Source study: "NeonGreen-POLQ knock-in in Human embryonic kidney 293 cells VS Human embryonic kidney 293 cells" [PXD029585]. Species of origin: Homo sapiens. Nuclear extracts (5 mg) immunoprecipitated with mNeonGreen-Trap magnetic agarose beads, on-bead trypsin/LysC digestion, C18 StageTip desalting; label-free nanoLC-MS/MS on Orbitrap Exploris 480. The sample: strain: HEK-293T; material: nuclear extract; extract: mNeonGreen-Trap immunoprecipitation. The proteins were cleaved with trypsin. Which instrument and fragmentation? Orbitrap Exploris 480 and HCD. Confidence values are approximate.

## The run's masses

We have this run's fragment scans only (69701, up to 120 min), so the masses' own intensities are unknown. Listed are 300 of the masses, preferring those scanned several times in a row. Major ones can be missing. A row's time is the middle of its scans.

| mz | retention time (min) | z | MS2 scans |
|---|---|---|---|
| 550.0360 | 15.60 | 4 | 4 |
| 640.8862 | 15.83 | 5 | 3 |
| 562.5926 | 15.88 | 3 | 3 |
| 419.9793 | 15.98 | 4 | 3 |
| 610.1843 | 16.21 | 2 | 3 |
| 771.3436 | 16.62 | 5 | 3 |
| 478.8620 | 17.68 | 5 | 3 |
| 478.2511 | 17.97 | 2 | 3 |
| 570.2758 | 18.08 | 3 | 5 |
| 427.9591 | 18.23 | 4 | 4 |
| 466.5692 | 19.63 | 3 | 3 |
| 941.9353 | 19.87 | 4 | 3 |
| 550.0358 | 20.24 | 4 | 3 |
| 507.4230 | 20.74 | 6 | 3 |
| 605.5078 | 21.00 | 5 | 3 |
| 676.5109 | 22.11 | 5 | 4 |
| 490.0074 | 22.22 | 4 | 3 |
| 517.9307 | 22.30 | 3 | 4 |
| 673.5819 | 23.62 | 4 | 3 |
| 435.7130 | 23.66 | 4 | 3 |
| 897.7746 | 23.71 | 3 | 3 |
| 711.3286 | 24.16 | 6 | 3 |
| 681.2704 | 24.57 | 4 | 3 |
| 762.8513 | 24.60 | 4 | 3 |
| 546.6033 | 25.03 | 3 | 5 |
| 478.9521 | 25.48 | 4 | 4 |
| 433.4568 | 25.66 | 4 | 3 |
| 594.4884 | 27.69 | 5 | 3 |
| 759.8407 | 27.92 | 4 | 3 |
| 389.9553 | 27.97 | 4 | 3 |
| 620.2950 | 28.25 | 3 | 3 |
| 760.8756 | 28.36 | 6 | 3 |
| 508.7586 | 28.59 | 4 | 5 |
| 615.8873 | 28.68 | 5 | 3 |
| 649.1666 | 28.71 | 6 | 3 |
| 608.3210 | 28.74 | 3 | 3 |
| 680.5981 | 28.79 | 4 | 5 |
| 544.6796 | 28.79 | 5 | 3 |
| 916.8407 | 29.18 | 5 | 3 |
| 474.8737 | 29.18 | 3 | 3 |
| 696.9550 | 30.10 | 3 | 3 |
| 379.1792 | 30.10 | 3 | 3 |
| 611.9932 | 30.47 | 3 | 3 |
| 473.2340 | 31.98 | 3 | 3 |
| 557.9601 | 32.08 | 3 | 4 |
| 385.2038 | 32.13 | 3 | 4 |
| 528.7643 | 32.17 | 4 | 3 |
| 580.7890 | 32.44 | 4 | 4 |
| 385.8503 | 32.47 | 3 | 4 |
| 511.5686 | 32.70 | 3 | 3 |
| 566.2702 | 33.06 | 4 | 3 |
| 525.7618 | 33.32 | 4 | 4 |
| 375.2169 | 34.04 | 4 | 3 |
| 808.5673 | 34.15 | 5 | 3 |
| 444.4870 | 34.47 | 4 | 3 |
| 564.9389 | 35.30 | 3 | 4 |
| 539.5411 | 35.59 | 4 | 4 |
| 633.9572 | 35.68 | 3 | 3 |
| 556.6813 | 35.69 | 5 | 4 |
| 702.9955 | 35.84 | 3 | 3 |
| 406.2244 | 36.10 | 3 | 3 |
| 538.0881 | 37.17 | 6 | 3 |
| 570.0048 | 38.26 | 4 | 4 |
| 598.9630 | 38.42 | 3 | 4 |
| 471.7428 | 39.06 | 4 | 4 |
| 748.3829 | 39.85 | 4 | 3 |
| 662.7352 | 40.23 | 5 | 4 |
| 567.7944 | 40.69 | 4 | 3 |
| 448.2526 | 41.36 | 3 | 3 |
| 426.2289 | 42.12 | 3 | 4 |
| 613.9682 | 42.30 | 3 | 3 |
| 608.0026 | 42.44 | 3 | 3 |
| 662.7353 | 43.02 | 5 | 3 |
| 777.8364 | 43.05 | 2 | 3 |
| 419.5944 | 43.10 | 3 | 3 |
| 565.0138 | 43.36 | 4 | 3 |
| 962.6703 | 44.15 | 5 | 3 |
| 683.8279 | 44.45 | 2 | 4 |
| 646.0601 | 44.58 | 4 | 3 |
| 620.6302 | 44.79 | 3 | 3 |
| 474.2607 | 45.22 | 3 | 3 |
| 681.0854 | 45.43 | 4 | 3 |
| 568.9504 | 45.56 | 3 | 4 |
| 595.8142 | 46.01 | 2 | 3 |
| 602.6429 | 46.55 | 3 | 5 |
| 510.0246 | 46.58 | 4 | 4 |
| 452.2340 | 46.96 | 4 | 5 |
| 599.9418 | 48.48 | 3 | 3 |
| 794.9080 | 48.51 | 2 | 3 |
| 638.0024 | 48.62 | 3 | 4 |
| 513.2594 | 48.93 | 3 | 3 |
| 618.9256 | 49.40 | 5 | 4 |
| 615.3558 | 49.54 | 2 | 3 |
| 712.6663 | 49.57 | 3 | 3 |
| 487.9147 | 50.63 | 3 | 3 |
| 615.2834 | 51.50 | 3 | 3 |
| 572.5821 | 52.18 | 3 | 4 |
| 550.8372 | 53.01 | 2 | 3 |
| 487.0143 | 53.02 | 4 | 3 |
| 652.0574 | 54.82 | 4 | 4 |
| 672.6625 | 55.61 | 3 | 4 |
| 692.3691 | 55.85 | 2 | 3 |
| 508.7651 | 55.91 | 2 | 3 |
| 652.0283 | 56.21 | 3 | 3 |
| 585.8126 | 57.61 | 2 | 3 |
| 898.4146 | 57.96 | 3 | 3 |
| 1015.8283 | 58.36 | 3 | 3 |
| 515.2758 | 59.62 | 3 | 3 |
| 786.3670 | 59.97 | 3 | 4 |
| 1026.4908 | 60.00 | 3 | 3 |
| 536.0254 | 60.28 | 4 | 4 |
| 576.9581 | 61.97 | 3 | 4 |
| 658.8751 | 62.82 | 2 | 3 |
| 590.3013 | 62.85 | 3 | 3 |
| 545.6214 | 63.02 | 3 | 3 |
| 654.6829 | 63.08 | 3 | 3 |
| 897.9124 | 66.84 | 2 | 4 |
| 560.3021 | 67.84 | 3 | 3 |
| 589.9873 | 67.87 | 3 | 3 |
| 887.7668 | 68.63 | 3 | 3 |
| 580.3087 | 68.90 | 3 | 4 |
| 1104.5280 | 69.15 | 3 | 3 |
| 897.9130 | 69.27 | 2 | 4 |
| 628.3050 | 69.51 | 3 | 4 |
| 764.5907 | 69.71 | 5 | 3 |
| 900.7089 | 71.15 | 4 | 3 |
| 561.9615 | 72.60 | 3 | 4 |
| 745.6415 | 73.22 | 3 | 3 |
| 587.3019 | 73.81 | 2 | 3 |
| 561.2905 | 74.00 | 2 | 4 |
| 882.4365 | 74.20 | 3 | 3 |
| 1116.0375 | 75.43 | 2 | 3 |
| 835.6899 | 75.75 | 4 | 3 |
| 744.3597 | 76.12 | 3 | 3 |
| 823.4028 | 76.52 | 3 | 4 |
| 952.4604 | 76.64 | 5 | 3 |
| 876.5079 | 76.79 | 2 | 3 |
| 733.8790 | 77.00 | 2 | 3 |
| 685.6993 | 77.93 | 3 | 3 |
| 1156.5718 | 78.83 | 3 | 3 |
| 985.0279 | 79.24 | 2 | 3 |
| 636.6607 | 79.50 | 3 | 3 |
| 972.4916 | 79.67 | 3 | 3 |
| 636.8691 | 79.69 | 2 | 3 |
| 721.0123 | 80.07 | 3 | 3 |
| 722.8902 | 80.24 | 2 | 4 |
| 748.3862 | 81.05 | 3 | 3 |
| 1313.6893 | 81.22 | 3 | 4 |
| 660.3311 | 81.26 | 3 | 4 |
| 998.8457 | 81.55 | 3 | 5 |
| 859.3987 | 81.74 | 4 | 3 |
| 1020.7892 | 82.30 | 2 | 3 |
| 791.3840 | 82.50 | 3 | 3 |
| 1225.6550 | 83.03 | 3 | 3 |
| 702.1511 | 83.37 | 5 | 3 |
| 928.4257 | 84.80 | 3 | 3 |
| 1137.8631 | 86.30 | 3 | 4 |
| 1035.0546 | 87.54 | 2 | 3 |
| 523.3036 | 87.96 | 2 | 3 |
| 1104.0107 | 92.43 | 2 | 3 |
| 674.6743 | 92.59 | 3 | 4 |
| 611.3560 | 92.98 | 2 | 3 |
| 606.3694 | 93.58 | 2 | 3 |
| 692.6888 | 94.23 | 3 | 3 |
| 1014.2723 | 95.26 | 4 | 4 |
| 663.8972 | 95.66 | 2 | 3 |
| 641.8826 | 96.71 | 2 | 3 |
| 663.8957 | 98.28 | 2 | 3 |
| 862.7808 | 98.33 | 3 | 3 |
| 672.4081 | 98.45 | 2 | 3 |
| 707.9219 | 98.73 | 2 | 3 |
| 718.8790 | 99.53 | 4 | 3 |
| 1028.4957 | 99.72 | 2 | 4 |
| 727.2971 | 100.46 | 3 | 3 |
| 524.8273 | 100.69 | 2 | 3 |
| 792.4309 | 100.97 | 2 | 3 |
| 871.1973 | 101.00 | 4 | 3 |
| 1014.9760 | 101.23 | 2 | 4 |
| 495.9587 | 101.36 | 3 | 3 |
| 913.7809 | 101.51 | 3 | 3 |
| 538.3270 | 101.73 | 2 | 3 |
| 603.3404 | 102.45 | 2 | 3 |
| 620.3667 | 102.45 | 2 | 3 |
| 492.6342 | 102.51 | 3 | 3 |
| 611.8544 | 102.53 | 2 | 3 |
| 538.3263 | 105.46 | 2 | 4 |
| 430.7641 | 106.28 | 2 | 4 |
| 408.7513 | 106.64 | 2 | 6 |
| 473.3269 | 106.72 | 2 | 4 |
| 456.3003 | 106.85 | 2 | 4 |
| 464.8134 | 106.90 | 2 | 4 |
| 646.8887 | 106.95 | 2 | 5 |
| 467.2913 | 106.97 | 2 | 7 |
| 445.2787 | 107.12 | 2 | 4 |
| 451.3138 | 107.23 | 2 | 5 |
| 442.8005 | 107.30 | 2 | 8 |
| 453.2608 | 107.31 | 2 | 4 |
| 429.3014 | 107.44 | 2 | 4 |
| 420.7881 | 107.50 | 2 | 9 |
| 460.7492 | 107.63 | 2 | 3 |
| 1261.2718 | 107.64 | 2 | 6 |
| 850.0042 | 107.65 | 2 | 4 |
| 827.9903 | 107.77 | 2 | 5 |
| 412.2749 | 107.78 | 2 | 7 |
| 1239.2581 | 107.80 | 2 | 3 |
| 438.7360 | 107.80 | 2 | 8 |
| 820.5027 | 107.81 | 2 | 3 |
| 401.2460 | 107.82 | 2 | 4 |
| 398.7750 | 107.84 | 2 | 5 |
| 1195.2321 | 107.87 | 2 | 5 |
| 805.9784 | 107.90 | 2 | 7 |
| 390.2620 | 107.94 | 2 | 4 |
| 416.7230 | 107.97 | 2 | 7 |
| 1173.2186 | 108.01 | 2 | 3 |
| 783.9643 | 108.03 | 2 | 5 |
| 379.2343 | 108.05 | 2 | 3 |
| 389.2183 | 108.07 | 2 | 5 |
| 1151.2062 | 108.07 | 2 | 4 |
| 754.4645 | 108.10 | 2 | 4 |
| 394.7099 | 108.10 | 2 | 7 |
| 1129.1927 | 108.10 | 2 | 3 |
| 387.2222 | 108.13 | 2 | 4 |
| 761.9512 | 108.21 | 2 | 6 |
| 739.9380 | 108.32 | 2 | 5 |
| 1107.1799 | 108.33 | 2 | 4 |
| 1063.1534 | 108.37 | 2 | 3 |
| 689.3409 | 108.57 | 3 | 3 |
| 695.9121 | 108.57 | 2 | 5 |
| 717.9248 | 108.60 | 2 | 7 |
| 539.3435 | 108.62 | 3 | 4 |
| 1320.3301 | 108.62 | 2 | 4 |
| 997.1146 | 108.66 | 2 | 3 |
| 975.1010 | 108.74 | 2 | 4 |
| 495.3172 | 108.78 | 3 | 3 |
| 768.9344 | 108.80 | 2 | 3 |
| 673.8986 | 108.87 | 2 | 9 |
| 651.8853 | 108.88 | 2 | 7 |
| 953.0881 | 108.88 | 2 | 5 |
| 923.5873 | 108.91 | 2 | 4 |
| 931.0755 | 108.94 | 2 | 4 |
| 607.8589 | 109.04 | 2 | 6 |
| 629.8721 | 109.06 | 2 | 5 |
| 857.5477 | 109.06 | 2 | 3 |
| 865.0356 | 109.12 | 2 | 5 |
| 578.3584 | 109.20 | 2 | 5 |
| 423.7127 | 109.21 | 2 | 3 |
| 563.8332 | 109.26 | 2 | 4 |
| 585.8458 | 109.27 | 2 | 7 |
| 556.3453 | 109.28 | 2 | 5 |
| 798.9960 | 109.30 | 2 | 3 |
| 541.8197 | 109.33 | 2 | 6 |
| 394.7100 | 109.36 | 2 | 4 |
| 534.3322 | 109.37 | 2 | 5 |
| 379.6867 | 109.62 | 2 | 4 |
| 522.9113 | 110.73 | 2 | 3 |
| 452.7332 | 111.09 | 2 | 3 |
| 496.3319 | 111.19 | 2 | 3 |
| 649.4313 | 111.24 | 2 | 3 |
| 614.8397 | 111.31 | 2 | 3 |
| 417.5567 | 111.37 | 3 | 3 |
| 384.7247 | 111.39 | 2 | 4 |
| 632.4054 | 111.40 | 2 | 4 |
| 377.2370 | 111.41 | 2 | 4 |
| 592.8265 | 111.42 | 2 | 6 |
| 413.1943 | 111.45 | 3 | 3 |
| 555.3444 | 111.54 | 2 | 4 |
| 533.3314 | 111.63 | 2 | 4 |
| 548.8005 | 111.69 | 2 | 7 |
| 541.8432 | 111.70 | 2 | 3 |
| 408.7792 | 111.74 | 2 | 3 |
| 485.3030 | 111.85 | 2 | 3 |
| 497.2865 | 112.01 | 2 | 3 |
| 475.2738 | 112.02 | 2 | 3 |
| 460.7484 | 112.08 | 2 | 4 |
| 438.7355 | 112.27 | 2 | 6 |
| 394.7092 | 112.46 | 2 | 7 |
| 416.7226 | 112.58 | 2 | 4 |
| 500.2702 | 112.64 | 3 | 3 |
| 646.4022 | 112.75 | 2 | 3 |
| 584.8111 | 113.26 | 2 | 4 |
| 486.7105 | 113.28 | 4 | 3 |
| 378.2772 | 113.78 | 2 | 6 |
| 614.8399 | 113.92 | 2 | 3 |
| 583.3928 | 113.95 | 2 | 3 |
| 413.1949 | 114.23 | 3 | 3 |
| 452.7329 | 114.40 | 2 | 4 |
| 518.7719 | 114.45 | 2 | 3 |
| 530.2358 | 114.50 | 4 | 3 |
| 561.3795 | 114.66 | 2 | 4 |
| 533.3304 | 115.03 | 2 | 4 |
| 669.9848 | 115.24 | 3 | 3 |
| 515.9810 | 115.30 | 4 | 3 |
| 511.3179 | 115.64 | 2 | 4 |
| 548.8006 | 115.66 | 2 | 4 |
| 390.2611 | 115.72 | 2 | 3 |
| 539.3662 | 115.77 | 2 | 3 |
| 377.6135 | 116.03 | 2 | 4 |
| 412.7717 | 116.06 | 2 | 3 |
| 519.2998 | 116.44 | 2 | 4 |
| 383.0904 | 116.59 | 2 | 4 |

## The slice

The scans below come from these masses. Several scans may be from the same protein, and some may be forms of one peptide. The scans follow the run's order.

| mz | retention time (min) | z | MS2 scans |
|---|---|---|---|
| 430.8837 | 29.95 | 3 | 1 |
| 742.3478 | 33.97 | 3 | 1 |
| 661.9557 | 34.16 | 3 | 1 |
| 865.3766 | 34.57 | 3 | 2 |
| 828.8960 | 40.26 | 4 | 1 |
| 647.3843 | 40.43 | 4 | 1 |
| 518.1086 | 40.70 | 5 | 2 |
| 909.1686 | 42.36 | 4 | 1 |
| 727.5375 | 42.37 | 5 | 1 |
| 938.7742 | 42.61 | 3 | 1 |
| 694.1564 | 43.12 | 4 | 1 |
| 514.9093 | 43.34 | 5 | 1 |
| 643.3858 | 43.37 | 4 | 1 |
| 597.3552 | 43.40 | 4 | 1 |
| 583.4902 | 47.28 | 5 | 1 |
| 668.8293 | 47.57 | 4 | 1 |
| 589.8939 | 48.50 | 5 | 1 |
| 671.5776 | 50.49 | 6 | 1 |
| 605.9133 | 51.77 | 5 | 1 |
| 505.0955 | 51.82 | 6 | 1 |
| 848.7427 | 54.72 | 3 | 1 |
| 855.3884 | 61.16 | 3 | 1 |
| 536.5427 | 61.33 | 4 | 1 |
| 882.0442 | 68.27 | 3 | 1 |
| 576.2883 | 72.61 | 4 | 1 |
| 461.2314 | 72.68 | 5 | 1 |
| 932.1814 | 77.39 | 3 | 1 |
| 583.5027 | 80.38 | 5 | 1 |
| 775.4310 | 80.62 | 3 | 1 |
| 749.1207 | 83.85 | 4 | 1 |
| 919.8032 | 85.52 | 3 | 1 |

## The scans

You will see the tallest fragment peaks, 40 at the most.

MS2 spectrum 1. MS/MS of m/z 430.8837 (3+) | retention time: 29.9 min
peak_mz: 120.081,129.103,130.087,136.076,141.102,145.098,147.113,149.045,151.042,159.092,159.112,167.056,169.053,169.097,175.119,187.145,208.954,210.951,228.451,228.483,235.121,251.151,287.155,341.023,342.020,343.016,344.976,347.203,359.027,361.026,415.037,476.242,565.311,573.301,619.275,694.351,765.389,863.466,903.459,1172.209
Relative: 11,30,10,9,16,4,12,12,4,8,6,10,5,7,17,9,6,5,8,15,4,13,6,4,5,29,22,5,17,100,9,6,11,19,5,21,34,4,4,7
Candidate sequences:
1. M[Oxidation]KDDLVPETAR: good, 90%
Source protein: Zinc finger protein 512B (ZNF512B, Q96KM6)
Matched peaks:
- 175.12: y1
- 287.16: y5++
- 347.20: y3
- 476.24: y4
- 573.30: y5
- 619.28: b5

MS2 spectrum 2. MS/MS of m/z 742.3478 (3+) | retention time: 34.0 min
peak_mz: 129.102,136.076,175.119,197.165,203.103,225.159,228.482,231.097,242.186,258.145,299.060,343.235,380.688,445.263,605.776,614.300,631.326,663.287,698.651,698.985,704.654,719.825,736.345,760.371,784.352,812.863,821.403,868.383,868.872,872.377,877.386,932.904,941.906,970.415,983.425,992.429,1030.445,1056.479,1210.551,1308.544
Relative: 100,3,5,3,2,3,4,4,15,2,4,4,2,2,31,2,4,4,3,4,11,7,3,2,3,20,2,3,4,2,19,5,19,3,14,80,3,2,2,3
Candidate sequences:
1. LKTEEGEIDYSAEEGENRR: firm, 99%
Source protein: Heterogeneous nuclear ribonucleoprotein L-like (HNRNPLL, Q8WVV9)
Matched peaks:
- 136.08: imm Y
- 175.12: y1
- 203.10: internal-TE-CO
- 225.16: b2-NH3
- 231.10: internal-TE
- 242.19: b2
- 343.24: b3
- 380.69: y6++
- 445.26: y3
- 605.78: y10++
- 614.30: y5-NH3
- 631.33: y5
- 663.29: y11++
- 704.65: y18+++
- 719.83: y12++
- 736.35: p-H2O+++
- 760.37: y6
- 784.35: y13++
- 812.86: y14++
- 868.38: y15-H2O++
- 868.87: y15-NH3++
- 877.39: y15++
- 932.90: y16-H2O++
- 941.91: y16++
- 983.43: y17-H2O++
- 992.43: y17++
- 1030.45: y9-NH3
- 1056.48: y18++
- 1210.55: y10
- 1308.54: y11-NH3

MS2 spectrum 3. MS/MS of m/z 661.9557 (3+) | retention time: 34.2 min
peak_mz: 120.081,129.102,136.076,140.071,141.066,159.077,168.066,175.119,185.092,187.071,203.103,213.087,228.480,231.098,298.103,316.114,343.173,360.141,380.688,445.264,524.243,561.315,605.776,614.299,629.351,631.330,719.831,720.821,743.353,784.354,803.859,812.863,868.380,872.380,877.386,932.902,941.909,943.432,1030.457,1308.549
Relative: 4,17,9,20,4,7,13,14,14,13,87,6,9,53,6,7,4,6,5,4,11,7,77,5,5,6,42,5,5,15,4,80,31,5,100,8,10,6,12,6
Against scan 2, this peptide measures about 241.18 Da lighter. Shared peaks include scan 2's y5, y6++, y10++, y12++, y13++, y14++, y15++ and y16++.
Candidate sequences:
1. TEEGEIDYSAEEGENRR: firm, 99%
Source protein: Heterogeneous nuclear ribonucleoprotein L-like (HNRNPLL, Q8WVV9)
Matched peaks:
- 136.08: imm Y
- 141.07: internal-SA-H2O
- 159.08: internal-SA
- 175.12: y1
- 187.07: internal-EG
- 203.10: a2
- 213.09: b2-H2O
- 231.10: b2
- 298.10: internal-EEG-H2O
- 316.11: internal-EEG
- 360.14: b3
- 380.69: y6++
- 445.26: y3
- 524.24: y9++
- 605.78: y10++
- 614.30: y5-NH3
- 631.33: y5
- 719.83: y12++
- 743.35: y6-NH3
- 784.35: y13++
- 803.86: y14-H2O++
- 812.86: y14++
- 868.38: y15-H2O++
- 872.38: y7-NH3
- 877.39: y15++
- 932.90: y16-H2O++
- 941.91: y16++
- 943.43: y8-NH3
- 1030.46: y9-NH3
- 1308.55: y11-NH3

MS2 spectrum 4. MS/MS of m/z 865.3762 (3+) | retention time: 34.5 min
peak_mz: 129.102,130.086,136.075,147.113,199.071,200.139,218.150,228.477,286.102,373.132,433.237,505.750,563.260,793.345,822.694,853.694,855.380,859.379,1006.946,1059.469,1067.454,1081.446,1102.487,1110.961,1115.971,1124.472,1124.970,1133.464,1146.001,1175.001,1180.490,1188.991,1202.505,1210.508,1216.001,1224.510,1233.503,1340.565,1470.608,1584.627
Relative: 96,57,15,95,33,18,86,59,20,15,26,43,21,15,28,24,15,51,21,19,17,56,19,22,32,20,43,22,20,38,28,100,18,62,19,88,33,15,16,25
Candidate sequences:
1. [Acetyl]-SSSSSSPRETYEEDREYESQAK: good, 90%
Source protein: Heterogeneous nuclear ribonucleoprotein L-like (HNRNPLL, Q8WVV9)
Matched peaks:
- 129.10: y1-H2O
- 130.09: y1-NH3
- 136.08: imm Y
- 147.11: y1
- 199.07: b2-H2O
- 200.14: y2-H2O
- 218.15: y2
- 286.10: b3-H2O
- 373.13: b4-H2O
- 433.24: y4
- 505.75: y8++
- 563.26: y9++
- 859.38: p-H2O+++
- 1006.95: y16-NH3++
- 1081.45: b18++
- 1102.49: y18++
- 1115.97: b19-H2O++
- 1124.97: b19++
- 1146.00: y19++
- 1180.49: b20-NH3++
- 1188.99: b20++
- 1216.00: b21-NH3++
- 1224.51: b21++
- 1340.57: b12
- 1584.63: b14

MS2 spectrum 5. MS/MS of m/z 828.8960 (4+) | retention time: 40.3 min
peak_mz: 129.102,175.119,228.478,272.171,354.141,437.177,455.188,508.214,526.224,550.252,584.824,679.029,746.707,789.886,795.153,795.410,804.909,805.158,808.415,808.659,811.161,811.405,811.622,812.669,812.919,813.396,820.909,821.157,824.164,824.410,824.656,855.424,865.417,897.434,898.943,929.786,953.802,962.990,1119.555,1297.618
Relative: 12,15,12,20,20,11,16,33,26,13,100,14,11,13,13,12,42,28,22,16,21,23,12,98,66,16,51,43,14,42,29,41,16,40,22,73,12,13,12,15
Candidate sequences:
1. SEHTAPPPEEPTDKSPEAEDPLGVERTPSGR: good, 90%
Source protein: Zinc finger protein 512B (ZNF512B, Q96KM6)
Matched peaks:
- 175.12: y1
- 354.14: b3
- 437.18: b4-H2O
- 455.19: b4
- 508.21: b5-H2O
- 526.22: b5
- 550.25: internal-PPPEE
- 584.82: y11++
- 746.71: y21+++
- 855.42: y16++
- 897.43: y25+++
- 898.94: y17++
- 929.79: y26+++
- 962.99: y18++
- 1119.56: y21++

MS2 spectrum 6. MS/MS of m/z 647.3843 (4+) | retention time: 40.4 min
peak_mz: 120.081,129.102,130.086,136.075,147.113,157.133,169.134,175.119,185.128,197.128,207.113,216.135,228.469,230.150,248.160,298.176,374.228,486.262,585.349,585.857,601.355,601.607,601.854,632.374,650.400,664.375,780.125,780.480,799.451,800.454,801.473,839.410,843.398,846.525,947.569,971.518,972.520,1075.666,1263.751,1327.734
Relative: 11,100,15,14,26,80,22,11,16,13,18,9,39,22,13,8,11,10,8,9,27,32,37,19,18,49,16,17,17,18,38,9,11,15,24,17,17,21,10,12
Candidate sequences:
1. AIPVTRPVPVTKPVTVSRPM[Oxidation]PVTK: tentative, 60%
Source protein: Zinc finger protein 512B (ZNF512B, Q96KM6), if the peptide is right
Matched peaks:
- 129.10: y1-H2O
- 130.09: y1-NH3
- 147.11: y1
- 157.13: a2
- 185.13: b2
- 230.15: y2-H2O
- 248.16: y2
- 298.18: internal-PVT
- 601.36: y22++++
- 601.61: y22++++ M+1
- 601.85: y22++++ M+2
- 632.37: y12-CH4SO++
- 650.40: internal-PVTRPV
- 664.38: y12++
- 801.47: y22+++
- 1327.73: y12

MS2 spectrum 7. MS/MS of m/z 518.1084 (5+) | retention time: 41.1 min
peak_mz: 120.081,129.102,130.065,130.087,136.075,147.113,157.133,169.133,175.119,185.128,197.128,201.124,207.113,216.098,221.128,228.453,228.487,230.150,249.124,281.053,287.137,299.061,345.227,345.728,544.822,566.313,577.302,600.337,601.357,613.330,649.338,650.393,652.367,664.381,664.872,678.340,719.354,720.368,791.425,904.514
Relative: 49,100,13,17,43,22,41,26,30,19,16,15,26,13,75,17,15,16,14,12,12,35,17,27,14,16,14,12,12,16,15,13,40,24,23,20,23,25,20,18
Candidate sequences:
1. AIPVTRPVPVTKPVTVSRPM[Oxidation]PVTK: tentative, 60%
Source protein: Zinc finger protein 512B (ZNF512B, Q96KM6), if the peptide is right
Matched peaks:
- 129.10: y1-H2O
- 130.09: y1-NH3
- 147.11: y1
- 157.13: a2
- 185.13: b2
- 230.15: y2-H2O
- 566.31: y10++
- 664.38: y12++

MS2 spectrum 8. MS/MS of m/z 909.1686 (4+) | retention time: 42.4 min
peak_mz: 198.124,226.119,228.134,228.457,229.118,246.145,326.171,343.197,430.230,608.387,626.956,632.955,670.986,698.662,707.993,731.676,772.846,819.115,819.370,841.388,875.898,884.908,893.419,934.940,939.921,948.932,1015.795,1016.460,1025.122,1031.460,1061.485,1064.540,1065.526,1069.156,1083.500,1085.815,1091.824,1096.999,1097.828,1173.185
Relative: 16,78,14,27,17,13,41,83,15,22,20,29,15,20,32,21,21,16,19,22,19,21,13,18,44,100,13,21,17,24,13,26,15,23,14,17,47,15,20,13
Candidate sequences:
1. RLLGPAPEDDGGHNDHSQPQASQDQDSHTLSPQV: good, 90%
Source protein: Zinc finger protein 592 (ZNF592, Q92610)
Matched peaks:
- 198.12: internal-QP-CO
- 226.12: internal-QP
- 228.13: y2-H2O
- 229.12: y2-NH3
- 246.15: y2
- 326.17: y3-NH3
- 343.20: y3
- 430.23: y4
- 608.39: b6
- 632.96: b18+++
- 707.99: b20+++
- 731.68: b21+++
- 772.85: b15++
- 819.37: y22+++
- 841.39: b16++
- 875.90: b17-H2O++
- 884.91: b17++
- 939.92: b18-H2O++
- 948.93: b18++
- 1061.49: b20++
- 1064.54: b10
- 1097.00: b21++
- 1097.83: b31+++

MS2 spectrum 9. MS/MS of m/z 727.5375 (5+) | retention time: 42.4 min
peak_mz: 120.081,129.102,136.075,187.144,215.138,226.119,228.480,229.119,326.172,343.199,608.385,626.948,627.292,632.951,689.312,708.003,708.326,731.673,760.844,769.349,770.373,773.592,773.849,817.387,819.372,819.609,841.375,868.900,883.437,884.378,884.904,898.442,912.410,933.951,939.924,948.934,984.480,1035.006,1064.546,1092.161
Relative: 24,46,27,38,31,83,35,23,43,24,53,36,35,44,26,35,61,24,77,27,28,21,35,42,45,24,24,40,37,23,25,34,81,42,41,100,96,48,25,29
The same neutral mass as scan 8, in a different charge state and at about the same time. Shared peaks include that scan's b16++, b17++, b18++, b18+++, b20+++, b21+++, y3 and y22+++.
Candidate sequences:
1. RLLGPAPEDDGGHNDHSQPQASQDQDSHTLSPQV: good, 90%
Source protein: Zinc finger protein 592 (ZNF592, Q92610)
Matched peaks:
- 226.12: internal-GPA
- 229.12: y2-NH3
- 326.17: y3-NH3
- 343.20: y3
- 608.39: b6
- 632.95: b18+++
- 708.00: b20+++
- 731.67: b21+++
- 819.37: y22+++
- 841.38: b16++
- 884.90: b17++
- 939.92: b18-H2O++
- 948.93: b18++
- 1064.55: b10

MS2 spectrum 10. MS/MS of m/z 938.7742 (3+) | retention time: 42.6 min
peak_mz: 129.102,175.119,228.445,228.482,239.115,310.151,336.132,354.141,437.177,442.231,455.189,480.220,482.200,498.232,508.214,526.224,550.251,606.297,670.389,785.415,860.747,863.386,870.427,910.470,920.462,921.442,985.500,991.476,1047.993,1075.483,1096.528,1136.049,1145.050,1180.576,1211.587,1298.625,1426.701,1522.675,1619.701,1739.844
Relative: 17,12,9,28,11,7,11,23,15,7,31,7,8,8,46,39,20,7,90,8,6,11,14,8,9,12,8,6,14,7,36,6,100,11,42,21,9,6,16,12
Relative to scan 5, this peptide measures about 498.25 Da lighter. The peaks in common include scan 5's b3, b4, b5 and y1. Shifted by that mass, divided by the ion's charge: that scan's y16++ to 606.30 (y11++ here), y21++ to 870.43 (y16++ here).
Candidate sequences:
1. SEHTAPPPEEPTDKSPEAEDPLGVER: firm, 99%
Source protein: Zinc finger protein 512B (ZNF512B, Q96KM6)
Matched peaks:
- 175.12: y1
- 239.12: internal-HT
- 310.15: internal-HTA
- 336.13: b3-H2O
- 354.14: b3
- 437.18: b4-H2O
- 442.23: internal-PTDK
- 455.19: b4
- 498.23: a5
- 508.21: b5-H2O
- 526.22: b5
- 550.25: internal-PPPEE
- 606.30: y11++
- 670.39: y6
- 785.42: y7
- 870.43: y16++
- 985.50: y9
- 1047.99: y19++
- 1075.48: b10
- 1096.53: y20++
- 1136.05: y21-H2O++
- 1145.05: y21++
- 1180.58: y22++
- 1211.59: y11
- 1298.63: y12
- 1426.70: y13
- 1739.84: y16

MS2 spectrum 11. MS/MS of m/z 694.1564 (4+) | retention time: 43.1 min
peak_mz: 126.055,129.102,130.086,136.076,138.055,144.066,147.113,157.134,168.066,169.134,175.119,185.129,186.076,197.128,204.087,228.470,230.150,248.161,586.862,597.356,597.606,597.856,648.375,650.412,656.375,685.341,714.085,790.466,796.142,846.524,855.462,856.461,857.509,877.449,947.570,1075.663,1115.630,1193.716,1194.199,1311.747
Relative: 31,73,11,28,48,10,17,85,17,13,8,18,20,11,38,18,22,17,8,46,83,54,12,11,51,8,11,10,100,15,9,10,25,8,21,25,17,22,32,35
Candidate sequences: unknown

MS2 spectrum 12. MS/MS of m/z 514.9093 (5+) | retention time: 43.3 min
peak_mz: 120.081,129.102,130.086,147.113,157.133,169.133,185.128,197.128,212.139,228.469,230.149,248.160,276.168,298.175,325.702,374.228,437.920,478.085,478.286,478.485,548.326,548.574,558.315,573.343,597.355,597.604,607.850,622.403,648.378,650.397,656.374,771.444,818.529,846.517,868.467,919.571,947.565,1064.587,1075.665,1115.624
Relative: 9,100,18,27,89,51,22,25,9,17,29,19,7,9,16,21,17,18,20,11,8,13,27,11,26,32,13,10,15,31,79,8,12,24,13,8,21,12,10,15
Candidate sequences:
1. AIPVTRPVPVTKPVTVSRPMPVTK: good, 90%
Source protein: Zinc finger protein 512B (ZNF512B, Q96KM6)
Matched peaks:
- 129.10: y1-H2O
- 130.09: y1-NH3
- 147.11: y1
- 157.13: a2
- 185.13: b2
- 230.15: y2-H2O
- 248.16: y2
- 298.18: internal-PVT
- 437.92: y12+++
- 478.09: y22^5
- 478.29: y22^5 M+1
- 478.49: y22^5 M+2
- 558.32: y10++
- 607.85: y11++
- 650.40: internal-PVTRPV
- 656.37: y12++
- 1115.62: y10

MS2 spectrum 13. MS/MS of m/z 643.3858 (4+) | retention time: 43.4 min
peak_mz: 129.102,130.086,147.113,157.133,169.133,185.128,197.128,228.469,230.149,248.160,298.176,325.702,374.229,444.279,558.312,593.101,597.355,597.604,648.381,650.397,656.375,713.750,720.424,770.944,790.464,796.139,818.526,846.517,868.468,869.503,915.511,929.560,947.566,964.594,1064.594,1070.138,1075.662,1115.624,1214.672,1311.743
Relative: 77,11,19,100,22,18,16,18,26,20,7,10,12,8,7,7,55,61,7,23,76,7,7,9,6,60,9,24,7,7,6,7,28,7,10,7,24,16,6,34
The same neutral mass as scan 12, in a different charge state and at about the same time. Shared peaks include scan 12's b2, y1, y2, y10, y10++ and y12++.
Candidate sequences:
1. AIPVTRPVPVTKPVTVSRPMPVTK: good, 90%
Source protein: Zinc finger protein 512B (ZNF512B, Q96KM6)
Matched peaks:
- 129.10: y1-H2O
- 130.09: y1-NH3
- 147.11: y1
- 157.13: a2
- 169.13: internal-PV-CO
- 185.13: b2
- 197.13: internal-PV
- 230.15: y2-H2O
- 248.16: y2
- 298.18: internal-PVT
- 444.28: y4
- 558.31: y10++
- 597.36: y22++++
- 597.60: y22++++ M+1
- 650.40: internal-PVTRPV
- 656.38: y12++
- 720.42: y13++
- 770.94: y14++
- 796.14: y22+++
- 915.51: y8
- 1115.62: y10
- 1311.74: y12

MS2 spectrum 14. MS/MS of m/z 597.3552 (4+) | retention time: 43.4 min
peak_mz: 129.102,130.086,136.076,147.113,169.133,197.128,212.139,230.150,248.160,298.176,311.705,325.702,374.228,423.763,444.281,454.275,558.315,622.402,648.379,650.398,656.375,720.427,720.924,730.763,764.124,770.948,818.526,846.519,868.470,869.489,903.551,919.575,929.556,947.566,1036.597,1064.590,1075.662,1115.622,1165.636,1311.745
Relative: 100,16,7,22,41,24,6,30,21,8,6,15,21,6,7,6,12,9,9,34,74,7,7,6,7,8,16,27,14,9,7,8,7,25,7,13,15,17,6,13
Against scan 12, this peptide measures about 184.12 Da lighter. Shared peaks include scan 12's y1, y2, y10, y10++ and y12++.
Candidate sequences:
1. PVTRPVPVTKPVTVSRPMPVTK: firm, 99%
Source protein: Zinc finger protein 512B (ZNF512B, Q96KM6)
Matched peaks:
- 129.10: y1-H2O
- 130.09: y1-NH3
- 147.11: y1
- 169.13: a2
- 197.13: b2
- 230.15: y2-H2O
- 248.16: y2
- 298.18: b3
- 325.70: b6++
- 374.23: b7++
- 423.76: b8++
- 444.28: y4
- 454.28: b4
- 558.32: y10++
- 622.40: a6
- 648.38: b18+++
- 650.40: b6
- 656.38: y12++
- 720.43: y13++
- 720.92: y13++ M+1
- 730.76: y20+++
- 770.95: y14++
- 818.53: a8
- 846.52: b8
- 919.58: a9
- 929.56: b9-H2O
- 947.57: b9
- 1036.60: y19-NH3++
- 1075.66: b10
- 1115.62: y10
- 1311.75: y12

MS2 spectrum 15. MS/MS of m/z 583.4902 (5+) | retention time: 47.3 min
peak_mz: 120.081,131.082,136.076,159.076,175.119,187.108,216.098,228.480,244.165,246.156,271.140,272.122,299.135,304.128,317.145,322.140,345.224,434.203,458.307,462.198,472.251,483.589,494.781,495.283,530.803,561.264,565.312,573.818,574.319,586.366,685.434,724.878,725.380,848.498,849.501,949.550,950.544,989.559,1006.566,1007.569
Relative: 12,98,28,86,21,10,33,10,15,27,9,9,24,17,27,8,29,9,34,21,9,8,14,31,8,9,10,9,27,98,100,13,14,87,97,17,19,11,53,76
Candidate sequences:
1. NTSRQESFEAEKDHITPSLLHNGFR: tentative, 60%
Source protein: Zinc finger protein 592 (ZNF592, Q92610), if the peptide is right
Matched peaks:
- 120.08: imm F
- 175.12: y1
- 216.10: b2
- 472.25: y8++

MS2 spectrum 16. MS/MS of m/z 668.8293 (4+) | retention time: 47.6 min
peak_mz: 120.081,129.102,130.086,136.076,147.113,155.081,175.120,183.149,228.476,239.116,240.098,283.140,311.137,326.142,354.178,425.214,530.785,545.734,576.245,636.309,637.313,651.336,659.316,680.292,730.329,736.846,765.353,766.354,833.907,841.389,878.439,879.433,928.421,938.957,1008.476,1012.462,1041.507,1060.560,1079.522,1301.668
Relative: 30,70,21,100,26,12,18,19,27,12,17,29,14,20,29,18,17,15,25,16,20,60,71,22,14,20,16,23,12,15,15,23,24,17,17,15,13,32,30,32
Candidate sequences:
1. GGQTVPGQAPLCFDPGSPASDKTEGKK: tentative, 60%
Source protein: Zinc finger protein 512B (ZNF512B, Q96KM6), if the peptide is right
Matched peaks:
- 120.08: imm F
- 129.10: y1-H2O
- 130.09: y1-NH3
- 147.11: y1
- 283.14: internal-PGQ
- 326.14: b4-H2O
- 354.18: internal-PGQA
- 425.21: b5-H2O
- 530.79: y10++
- 576.25: internal-PLCFD
- 651.34: y13++
- 938.96: y18++
- 1060.56: y10
- 1301.67: y13

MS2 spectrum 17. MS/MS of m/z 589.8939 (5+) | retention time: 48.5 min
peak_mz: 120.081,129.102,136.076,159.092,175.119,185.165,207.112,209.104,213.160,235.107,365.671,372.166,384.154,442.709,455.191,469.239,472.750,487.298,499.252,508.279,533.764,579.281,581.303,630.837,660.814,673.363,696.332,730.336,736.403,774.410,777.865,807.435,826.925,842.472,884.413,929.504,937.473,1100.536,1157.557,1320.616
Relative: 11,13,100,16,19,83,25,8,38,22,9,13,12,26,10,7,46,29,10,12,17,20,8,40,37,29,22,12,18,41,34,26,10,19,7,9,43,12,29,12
Candidate sequences:
1. VHGHGGAGGPGLSASEGWAPPHSPPSVLSSR: tentative, 60%
Source protein: Zinc finger protein 513 (ZNF513, Q8N8E2), if the peptide is right
Matched peaks:
- 159.09: imm W
- 175.12: y1
- 365.67: b9++
- 442.71: b11++
- 499.25: b12++
- 533.76: b13-H2O++
- 630.84: y12++
- 730.34: b9
- 842.47: y8
- 884.41: b11
- 929.50: y9
Likely interfering peptide: VLYAYGYYTGEPSKR, 3+, precursor 589.63. Ions: b2 213.16, y4 487.30, y6 673.36, y7 774.41, y8 937.47, y9 1100.54, y10 1157.56, y11 1320.62

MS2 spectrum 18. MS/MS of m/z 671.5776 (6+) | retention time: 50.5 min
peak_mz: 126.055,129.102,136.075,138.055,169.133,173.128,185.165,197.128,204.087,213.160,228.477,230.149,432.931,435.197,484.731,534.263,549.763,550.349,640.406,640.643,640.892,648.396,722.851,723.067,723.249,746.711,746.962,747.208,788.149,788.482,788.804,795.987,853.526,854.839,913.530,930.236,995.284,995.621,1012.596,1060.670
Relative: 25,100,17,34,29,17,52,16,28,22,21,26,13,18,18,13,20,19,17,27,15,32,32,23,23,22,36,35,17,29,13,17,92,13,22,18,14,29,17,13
Candidate sequences: no confident match

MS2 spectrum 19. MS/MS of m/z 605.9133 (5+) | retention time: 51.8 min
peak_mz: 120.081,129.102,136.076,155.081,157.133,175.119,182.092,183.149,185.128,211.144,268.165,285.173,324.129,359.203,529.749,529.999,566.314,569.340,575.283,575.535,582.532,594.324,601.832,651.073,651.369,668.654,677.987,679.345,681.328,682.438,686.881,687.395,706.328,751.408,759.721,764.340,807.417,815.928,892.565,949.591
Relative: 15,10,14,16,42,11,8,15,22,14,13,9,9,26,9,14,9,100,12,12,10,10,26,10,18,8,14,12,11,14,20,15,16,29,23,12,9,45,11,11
Candidate sequences:
1. QAILGEHPSSFRHDGYGSHGPLLPLPSR: good, 90%
Source protein: Heterogeneous nuclear ribonucleoprotein L-like (HNRNPLL, Q8WVV9)
Matched peaks:
- 120.08: imm F
- 136.08: imm Y
- 175.12: y1
- 182.09: b2-H2O
- 268.17: internal-GPL
- 285.17: y5++
- 324.13: internal-GEH
- 359.20: y3
- 569.34: y5
- 575.28: b11-H2O++
- 594.32: b6-H2O
- 759.72: y21+++
- 892.57: y8

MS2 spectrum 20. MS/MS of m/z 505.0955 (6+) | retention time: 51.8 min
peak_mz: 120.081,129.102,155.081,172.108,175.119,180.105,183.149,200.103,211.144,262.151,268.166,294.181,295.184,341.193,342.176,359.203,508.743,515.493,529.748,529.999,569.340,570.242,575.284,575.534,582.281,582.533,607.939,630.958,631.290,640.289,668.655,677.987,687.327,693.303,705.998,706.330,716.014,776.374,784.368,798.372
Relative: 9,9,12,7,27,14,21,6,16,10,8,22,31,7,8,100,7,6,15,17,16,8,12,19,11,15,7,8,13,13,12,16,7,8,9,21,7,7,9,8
The same neutral mass as scan 19, at another charge and at about the same time. Shared peaks include scan 19's y1, y3 and y5.
Candidate sequences:
1. QAILGEHPSSFRHDGYGSHGPLLPLPSR: tentative, 60%
Source protein: Heterogeneous nuclear ribonucleoprotein L-like (HNRNPLL, Q8WVV9), if the peptide is right
Matched peaks:
- 120.08: imm F
- 172.11: a2
- 175.12: y1
- 180.11: y3++
- 200.10: b2
- 262.15: y2
- 268.17: internal-GPL
- 341.19: y3-H2O
- 342.18: y3-NH3
- 359.20: y3
- 569.34: y5
- 575.28: b11-H2O++

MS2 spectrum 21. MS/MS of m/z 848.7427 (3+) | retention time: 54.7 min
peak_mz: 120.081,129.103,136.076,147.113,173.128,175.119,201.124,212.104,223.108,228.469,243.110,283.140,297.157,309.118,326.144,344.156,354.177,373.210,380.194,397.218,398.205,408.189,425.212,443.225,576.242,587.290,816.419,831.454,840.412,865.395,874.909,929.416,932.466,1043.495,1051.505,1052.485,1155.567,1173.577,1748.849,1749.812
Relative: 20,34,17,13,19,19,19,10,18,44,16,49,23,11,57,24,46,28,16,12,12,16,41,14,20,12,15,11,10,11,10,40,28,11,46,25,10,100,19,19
Candidate sequences:
1. GGQTVPGQAPLCFDPGSPASDKTEGK: good, 90%
Source protein: Zinc finger protein 512B (ZNF512B, Q96KM6)
Matched peaks:
- 120.08: imm F
- 129.10: y1-H2O
- 147.11: y1
- 173.13: internal-TV-CO
- 201.12: internal-TV
- 243.11: b3
- 283.14: internal-PGQ
- 297.16: internal-QAP
- 326.14: b4-H2O
- 344.16: b4
- 354.18: internal-PGQA
- 425.21: b5-H2O
- 443.23: b5
- 587.29: y12++
- 874.91: y17++
- 932.47: y9
- 1051.51: y21++
- 1155.57: y12-H2O
- 1173.58: y12

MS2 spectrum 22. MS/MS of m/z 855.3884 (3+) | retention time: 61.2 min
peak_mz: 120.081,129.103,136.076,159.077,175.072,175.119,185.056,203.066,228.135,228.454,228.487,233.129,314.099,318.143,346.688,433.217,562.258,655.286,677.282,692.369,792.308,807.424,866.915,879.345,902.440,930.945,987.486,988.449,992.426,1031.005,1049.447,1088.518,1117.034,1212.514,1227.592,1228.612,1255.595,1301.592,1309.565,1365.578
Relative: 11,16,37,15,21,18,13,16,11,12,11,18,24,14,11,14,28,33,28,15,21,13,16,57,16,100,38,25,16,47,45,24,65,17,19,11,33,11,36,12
Candidate sequences:
1. DSEGDSLGARPGLPYGLSDDESGGGR: firm, 99%
Source protein: Zinc finger protein 513 (ZNF513, Q8N8E2)
Matched peaks:
- 136.08: imm Y
- 175.07: a2
- 175.12: y1
- 185.06: b2-H2O
- 203.07: b2
- 314.10: b3-H2O
- 318.14: internal-PYG
- 433.22: y5
- 562.26: y6
- 655.29: y13++
- 677.28: y7
- 792.31: y8
- 866.92: y17++
- 879.35: y9
- 902.44: y18++
- 930.95: y19++
- 987.49: y20++
- 992.43: y10
- 1031.01: y21++
- 1049.45: y11
- 1088.52: y22++
- 1117.03: y23++
- 1212.51: y12
- 1227.59: a13
- 1255.60: b13
- 1309.57: y13

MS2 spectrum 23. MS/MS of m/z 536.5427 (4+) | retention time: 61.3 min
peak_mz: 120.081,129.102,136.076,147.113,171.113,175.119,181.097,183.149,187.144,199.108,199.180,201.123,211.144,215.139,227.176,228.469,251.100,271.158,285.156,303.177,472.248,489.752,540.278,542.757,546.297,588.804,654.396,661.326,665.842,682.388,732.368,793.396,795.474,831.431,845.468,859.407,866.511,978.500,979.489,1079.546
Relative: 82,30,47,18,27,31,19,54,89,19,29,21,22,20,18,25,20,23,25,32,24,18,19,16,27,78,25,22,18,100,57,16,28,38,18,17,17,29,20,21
Candidate sequences:
1. DLRSPLIATPTFVADKDGAR: firm, 99%
Source protein: Nuclear receptor subfamily 2 group C member 2 (NR2C2, P49116)
Matched peaks:
- 120.08: imm F
- 171.11: internal-VA
- 175.12: y1
- 181.10: internal-TP-H2O
- 183.15: internal-PL-CO
- 199.11: internal-TP
- 199.18: internal-LI-CO
- 201.12: a2
- 211.14: internal-PL
- 227.18: internal-LI
- 285.16: b5++
- 303.18: y3
- 472.25: b4
- 489.75: y9++
- 540.28: y10++
- 546.30: y5
- 588.80: y11++
- 654.40: a6
- 661.33: y6
- 665.84: y13-H2O++
- 682.39: b6
- 732.37: y7
- 795.47: b7
- 831.43: y8
- 866.51: b8
- 978.50: y9
- 1079.55: y10

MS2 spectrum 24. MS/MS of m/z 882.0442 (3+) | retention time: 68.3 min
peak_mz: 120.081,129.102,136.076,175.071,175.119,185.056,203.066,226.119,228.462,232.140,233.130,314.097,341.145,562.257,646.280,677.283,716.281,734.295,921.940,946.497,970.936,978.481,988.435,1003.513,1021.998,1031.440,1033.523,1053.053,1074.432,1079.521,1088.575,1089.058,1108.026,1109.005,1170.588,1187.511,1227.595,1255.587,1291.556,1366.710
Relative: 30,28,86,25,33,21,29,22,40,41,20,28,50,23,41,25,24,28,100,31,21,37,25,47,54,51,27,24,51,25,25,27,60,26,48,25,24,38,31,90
Against scan 22, the neutral mass is about 79.97 Da heavier. The peaks in common include scan 22's b2, b13, y1, y6 and y7. Moved by the same mass, divided by the ion's charge: scan 22's y19++ to 970.94.
Candidate sequences:
1. DSEGDSLGARPGLPYGLS[Phospho]DDESGGGR: firm, 98%
Source protein: Zinc finger protein 513 (ZNF513, Q8N8E2)
Matched peaks:
- 136.08: imm Y
- 175.07: a2
- 175.12: y1
- 185.06: b2-H2O
- 203.07: b2
- 232.14: y2
- 314.10: b3-H2O
- 562.26: y6
- 646.28: y13-H3PO4++
- 677.28: y7
- 921.94: y19-H3PO4++
- 970.94: y19++
- 978.48: y20-H3PO4++
- 988.44: b10
- 1022.00: y21-H3PO4++
- 1031.44: y11-H3PO4
- 1079.52: y22-H3PO4++
- 1108.03: y23-H3PO4++
- 1227.60: a13
- 1255.59: b13
- 1291.56: y13-H3PO4

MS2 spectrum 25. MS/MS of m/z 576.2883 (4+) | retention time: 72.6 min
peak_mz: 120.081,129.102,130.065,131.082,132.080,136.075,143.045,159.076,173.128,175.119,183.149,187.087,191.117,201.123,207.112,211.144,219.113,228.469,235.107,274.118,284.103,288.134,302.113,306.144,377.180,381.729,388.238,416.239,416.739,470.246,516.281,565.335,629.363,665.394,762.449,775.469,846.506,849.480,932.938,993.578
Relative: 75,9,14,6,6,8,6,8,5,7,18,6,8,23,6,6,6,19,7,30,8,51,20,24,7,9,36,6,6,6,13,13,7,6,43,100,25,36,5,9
Candidate sequences:
1. DIPLSLMNDWKDEFKAHSR: tentative, 60%
Source protein: Zinc finger protein 512B (ZNF512B, Q96KM6), if the peptide is right
Matched peaks:
- 120.08: imm F
- 175.12: y1
- 201.12: a2
- 470.25: y4
Likely interfering peptide: ASFAPISFAIK, 2+, precursor 576.33. Ions: b2 159.08, b3 306.14, b4 377.18, y5 565.34, y7 775.47, y8 846.51, y9 993.58

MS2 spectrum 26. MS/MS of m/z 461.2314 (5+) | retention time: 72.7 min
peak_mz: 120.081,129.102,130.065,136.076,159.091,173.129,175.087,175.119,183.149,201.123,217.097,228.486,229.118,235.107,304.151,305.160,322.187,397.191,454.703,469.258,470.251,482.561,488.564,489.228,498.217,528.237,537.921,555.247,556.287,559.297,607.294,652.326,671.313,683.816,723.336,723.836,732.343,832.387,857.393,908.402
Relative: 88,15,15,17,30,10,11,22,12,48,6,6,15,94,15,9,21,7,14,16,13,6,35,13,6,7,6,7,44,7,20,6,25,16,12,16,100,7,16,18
Candidate sequences:
1. DIPLSLMNDWKDEFKAHSR: good, 90%
Source protein: Zinc finger protein 512B (ZNF512B, Q96KM6)
Matched peaks:
- 120.08: imm F
- 159.09: imm W
- 175.12: y1
- 201.12: a2
- 229.12: b2
- 470.25: y4
- 559.30: y9++
- 652.33: y10++
- 832.39: y13++
Likely interfering peptide: IDFPTRHDWDSFFR, 4+, precursor 460.47. Ions: y2 322.19, y3 469.26, y4 556.29, y5 671.31, y6 857.39

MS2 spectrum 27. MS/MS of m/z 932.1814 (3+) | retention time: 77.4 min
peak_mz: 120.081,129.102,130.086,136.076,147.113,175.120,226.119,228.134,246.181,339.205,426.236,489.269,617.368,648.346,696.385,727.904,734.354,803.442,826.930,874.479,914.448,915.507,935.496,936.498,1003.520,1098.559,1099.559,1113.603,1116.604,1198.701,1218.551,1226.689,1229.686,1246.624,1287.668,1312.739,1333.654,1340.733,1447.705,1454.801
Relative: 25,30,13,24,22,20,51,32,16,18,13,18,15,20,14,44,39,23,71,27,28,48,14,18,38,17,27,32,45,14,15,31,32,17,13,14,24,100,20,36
Candidate sequences:
1. LNYTRPGLPTLNPQLLEAWKNEVK: firm, 99%
Source protein: Zinc finger protein 512B (ZNF512B, Q96KM6)
Matched peaks:
- 129.10: y1-H2O
- 130.09: y1-NH3
- 136.08: imm Y
- 147.11: y1
- 226.12: internal-PQ
- 228.13: b2
- 246.18: y2
- 339.21: internal-PQL
- 426.24: internal-PTLN
- 489.27: y4
- 617.37: y5
- 648.35: b5
- 727.90: y12++
- 803.44: y6
- 874.48: y7
- 915.51: b8
- 1003.52: y8
- 1113.60: b10
- 1116.60: y9
- 1198.70: a11
- 1226.69: b11
- 1229.69: y10
- 1312.74: a12
- 1340.73: b12
- 1454.80: y12

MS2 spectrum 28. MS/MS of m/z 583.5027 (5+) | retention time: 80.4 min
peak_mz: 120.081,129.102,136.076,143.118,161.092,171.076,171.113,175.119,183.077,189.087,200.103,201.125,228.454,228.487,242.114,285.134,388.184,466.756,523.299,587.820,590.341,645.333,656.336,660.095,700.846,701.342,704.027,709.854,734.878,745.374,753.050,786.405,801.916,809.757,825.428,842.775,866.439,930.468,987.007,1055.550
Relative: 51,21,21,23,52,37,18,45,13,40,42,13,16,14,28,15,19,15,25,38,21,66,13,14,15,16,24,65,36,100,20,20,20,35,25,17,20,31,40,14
Candidate sequences:
1. TSAQVAVFHLQEIAEDELARDWTKR: firm, 99%
Source protein: Zinc finger protein 512B (ZNF512B, Q96KM6)
Matched peaks:
- 120.08: imm F
- 143.12: internal-VA-CO
- 161.09: a2
- 171.08: b2-H2O
- 171.11: internal-VA
- 175.12: y1
- 189.09: b2
- 200.10: internal-AQ
- 242.11: b3-H2O
- 285.13: internal-FH
- 388.18: b4
- 466.76: y7++
- 523.30: y8++
- 587.82: y9++
- 590.34: y4
- 645.33: y10++
- 656.34: b12++
- 700.85: y11-H2O++
- 701.34: y11-NH3++
- 704.03: y17+++
- 709.85: y11++
- 745.37: y12++
- 753.05: y18+++
- 801.92: y13++
- 809.76: y20+++
- 842.78: y21+++
- 866.44: y14++
- 930.47: y15++
- 987.01: y16++

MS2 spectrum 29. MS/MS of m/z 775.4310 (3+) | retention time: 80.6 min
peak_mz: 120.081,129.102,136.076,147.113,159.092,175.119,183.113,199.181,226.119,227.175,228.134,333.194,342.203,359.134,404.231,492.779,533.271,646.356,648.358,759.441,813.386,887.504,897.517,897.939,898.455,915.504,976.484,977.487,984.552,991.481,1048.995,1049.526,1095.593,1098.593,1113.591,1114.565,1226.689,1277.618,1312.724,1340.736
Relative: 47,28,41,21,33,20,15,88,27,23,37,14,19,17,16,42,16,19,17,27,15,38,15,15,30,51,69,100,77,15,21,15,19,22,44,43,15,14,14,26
Compared with scan 27, this peptide measures about 470.25 Da lighter. Recurring here: that scan's b2, b8, b11, b12 and y1. Moved by the same mass: that scan's y6 to 333.19 (y2 here), y7 to 404.23 (y3 here), y8 to 533.27 (y4 here), y9 to 646.36 (y5 here), y10 to 759.44 (y6 here).
Candidate sequences:
1. LNYTRPGLPTLNPQLLEAWK: firm, 99%
Source protein: Zinc finger protein 512B (ZNF512B, Q96KM6)
Matched peaks:
- 129.10: y1-H2O
- 136.08: imm Y
- 147.11: y1
- 159.09: imm W
- 199.18: internal-LL-CO
- 226.12: internal-PQ
- 227.18: internal-LL
- 228.13: b2
- 333.19: y2
- 404.23: y3
- 492.78: y8++
- 533.27: y4
- 646.36: y5
- 759.44: y6
- 887.50: y7
- 915.50: b8
- 984.55: y8
- 1095.59: b10-H2O
- 1098.59: y9
- 1226.69: b11
- 1312.72: y11
- 1340.74: b12

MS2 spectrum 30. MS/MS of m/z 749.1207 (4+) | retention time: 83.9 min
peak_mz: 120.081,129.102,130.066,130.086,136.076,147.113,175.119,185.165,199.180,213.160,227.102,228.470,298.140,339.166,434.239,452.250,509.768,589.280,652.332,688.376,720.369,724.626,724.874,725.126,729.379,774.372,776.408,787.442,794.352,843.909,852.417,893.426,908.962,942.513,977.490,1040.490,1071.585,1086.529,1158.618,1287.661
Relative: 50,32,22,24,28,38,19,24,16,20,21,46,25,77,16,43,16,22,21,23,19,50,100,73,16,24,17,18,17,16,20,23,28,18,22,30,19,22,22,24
Candidate sequences:
1. RTS[Phospho]AQVAVFHLQEIAEDELARDWTK: tentative, 55%
2. RT[Phospho]SAQVAVFHLQEIAEDELARDWTK: speculative, 30%
Same sequence; the site is what is uncertain.
Source protein: Zinc finger protein 512B (ZNF512B, Q96KM6)
Matched peaks (first sequence):
- 120.08: imm F
- 129.10: y1-H2O
- 130.09: y1-NH3
- 147.11: y1
- 434.24: y3
- 509.77: y8++
- 589.28: b10++
- 724.63: p-H3PO4++++
- 724.87: p-H3PO4++++ M+1
- 725.13: p-H3PO4++++ M+2
- 774.37: b13++
- 776.41: y6
- 794.35: b7
- 843.91: y14-NH3++
- 852.42: y14++
- 893.43: b8
- 908.96: y15++
- 942.51: b9-H3PO4
- 977.49: y16++
- 1040.49: b9

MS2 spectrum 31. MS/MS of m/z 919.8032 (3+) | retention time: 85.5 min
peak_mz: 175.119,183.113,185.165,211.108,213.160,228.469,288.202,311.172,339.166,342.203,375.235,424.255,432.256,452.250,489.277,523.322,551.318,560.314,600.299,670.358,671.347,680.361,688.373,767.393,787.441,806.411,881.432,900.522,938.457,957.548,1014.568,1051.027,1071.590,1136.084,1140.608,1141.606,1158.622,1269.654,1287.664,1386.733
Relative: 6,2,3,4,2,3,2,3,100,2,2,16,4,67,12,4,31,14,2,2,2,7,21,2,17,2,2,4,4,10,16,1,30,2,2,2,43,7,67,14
Candidate sequences:
1. TSAQVAVFHLQEIAEDELARDWTK: tentative, 60%
Source protein: Zinc finger protein 512B (ZNF512B, Q96KM6), if the peptide is right
Matched peaks:
- 1051.03: y17++
- 1136.08: y19++

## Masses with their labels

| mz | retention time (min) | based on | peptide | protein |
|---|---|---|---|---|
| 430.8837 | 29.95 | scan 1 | M[Oxidation]KDDLVPETAR | ZNF512B |
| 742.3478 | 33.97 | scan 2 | LKTEEGEIDYSAEEGENRR | HNRNPLL |
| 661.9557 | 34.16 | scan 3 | TEEGEIDYSAEEGENRR | HNRNPLL |
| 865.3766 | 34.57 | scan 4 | [Acetyl]-SSSSSSPRETYEEDREYESQAK | HNRNPLL |
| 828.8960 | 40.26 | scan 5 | SEHTAPPPEEPTDKSPEAEDPLGVERTPSGR | ZNF512B |
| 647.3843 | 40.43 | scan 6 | AIPVTRPVPVTKPVTVSRPM[Oxidation]PVTK (uncertain) | ZNF512B, if the peptide is right |
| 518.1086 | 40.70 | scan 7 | AIPVTRPVPVTKPVTVSRPM[Oxidation]PVTK (uncertain) | ZNF512B, if the peptide is right |
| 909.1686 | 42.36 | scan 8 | RLLGPAPEDDGGHNDHSQPQASQDQDSHTLSPQV | ZNF592 |
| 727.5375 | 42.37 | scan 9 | RLLGPAPEDDGGHNDHSQPQASQDQDSHTLSPQV | ZNF592 |
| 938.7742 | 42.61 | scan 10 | SEHTAPPPEEPTDKSPEAEDPLGVER | ZNF512B |
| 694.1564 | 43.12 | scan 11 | unknown | - |
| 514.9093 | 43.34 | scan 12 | AIPVTRPVPVTKPVTVSRPMPVTK | ZNF512B |
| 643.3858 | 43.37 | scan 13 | AIPVTRPVPVTKPVTVSRPMPVTK | ZNF512B |
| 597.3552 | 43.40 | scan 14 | PVTRPVPVTKPVTVSRPMPVTK | ZNF512B |
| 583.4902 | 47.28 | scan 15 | NTSRQESFEAEKDHITPSLLHNGFR (uncertain) | ZNF592, if the peptide is right |
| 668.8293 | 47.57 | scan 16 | GGQTVPGQAPLCFDPGSPASDKTEGKK (uncertain) | ZNF512B, if the peptide is right |
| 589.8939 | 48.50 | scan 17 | VHGHGGAGGPGLSASEGWAPPHSPPSVLSSR (uncertain) | ZNF513, if the peptide is right |
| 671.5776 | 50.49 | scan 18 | unknown | - |
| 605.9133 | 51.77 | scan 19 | QAILGEHPSSFRHDGYGSHGPLLPLPSR | HNRNPLL |
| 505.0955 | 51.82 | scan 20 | QAILGEHPSSFRHDGYGSHGPLLPLPSR (uncertain) | HNRNPLL, if the peptide is right |
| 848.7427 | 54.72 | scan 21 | GGQTVPGQAPLCFDPGSPASDKTEGK | ZNF512B |
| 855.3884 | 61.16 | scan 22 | DSEGDSLGARPGLPYGLSDDESGGGR | ZNF513 |
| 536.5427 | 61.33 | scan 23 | DLRSPLIATPTFVADKDGAR | NR2C2 |
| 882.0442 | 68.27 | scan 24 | DSEGDSLGARPGLPYGLS[Phospho]DDESGGGR | ZNF513 |
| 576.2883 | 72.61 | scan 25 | DIPLSLMNDWKDEFKAHSR (uncertain) | ZNF512B, if the peptide is right |
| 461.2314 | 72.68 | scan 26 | DIPLSLMNDWKDEFKAHSR | ZNF512B |
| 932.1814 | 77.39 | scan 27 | LNYTRPGLPTLNPQLLEAWKNEVK | ZNF512B |
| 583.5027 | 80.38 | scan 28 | TSAQVAVFHLQEIAEDELARDWTKR | ZNF512B |
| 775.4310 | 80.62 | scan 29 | LNYTRPGLPTLNPQLLEAWK | ZNF512B |
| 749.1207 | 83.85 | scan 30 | RTS[Phospho]AQVAVFHLQEIAEDELARDWTK (site uncertain) | ZNF512B |
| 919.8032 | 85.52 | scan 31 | TSAQVAVFHLQEIAEDELARDWTK (uncertain) | ZNF512B, if the peptide is right |

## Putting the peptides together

- Scans 1, 5, 10, 12, 13, 14, 21, 26, 27, 28, 29 and 30: 11 peptides of Zinc finger protein 512B (ZNF512B, Q96KM6). These scans cover residues 47-72, 86-104, 227-250, 651-681, 684-709 and 711-745 of its 892 residues. Scans 6, 7, 16, 25 and 31 may belong here too.
- Scans 2, 3, 4 and 19: 4 peptides of Heterogeneous nuclear ribonucleoprotein L-like (HNRNPLL, Q8WVV9). These scans cover residues 2-23, 25-43 and 276-303 of its 542 residues. Scan 20 may belong here too.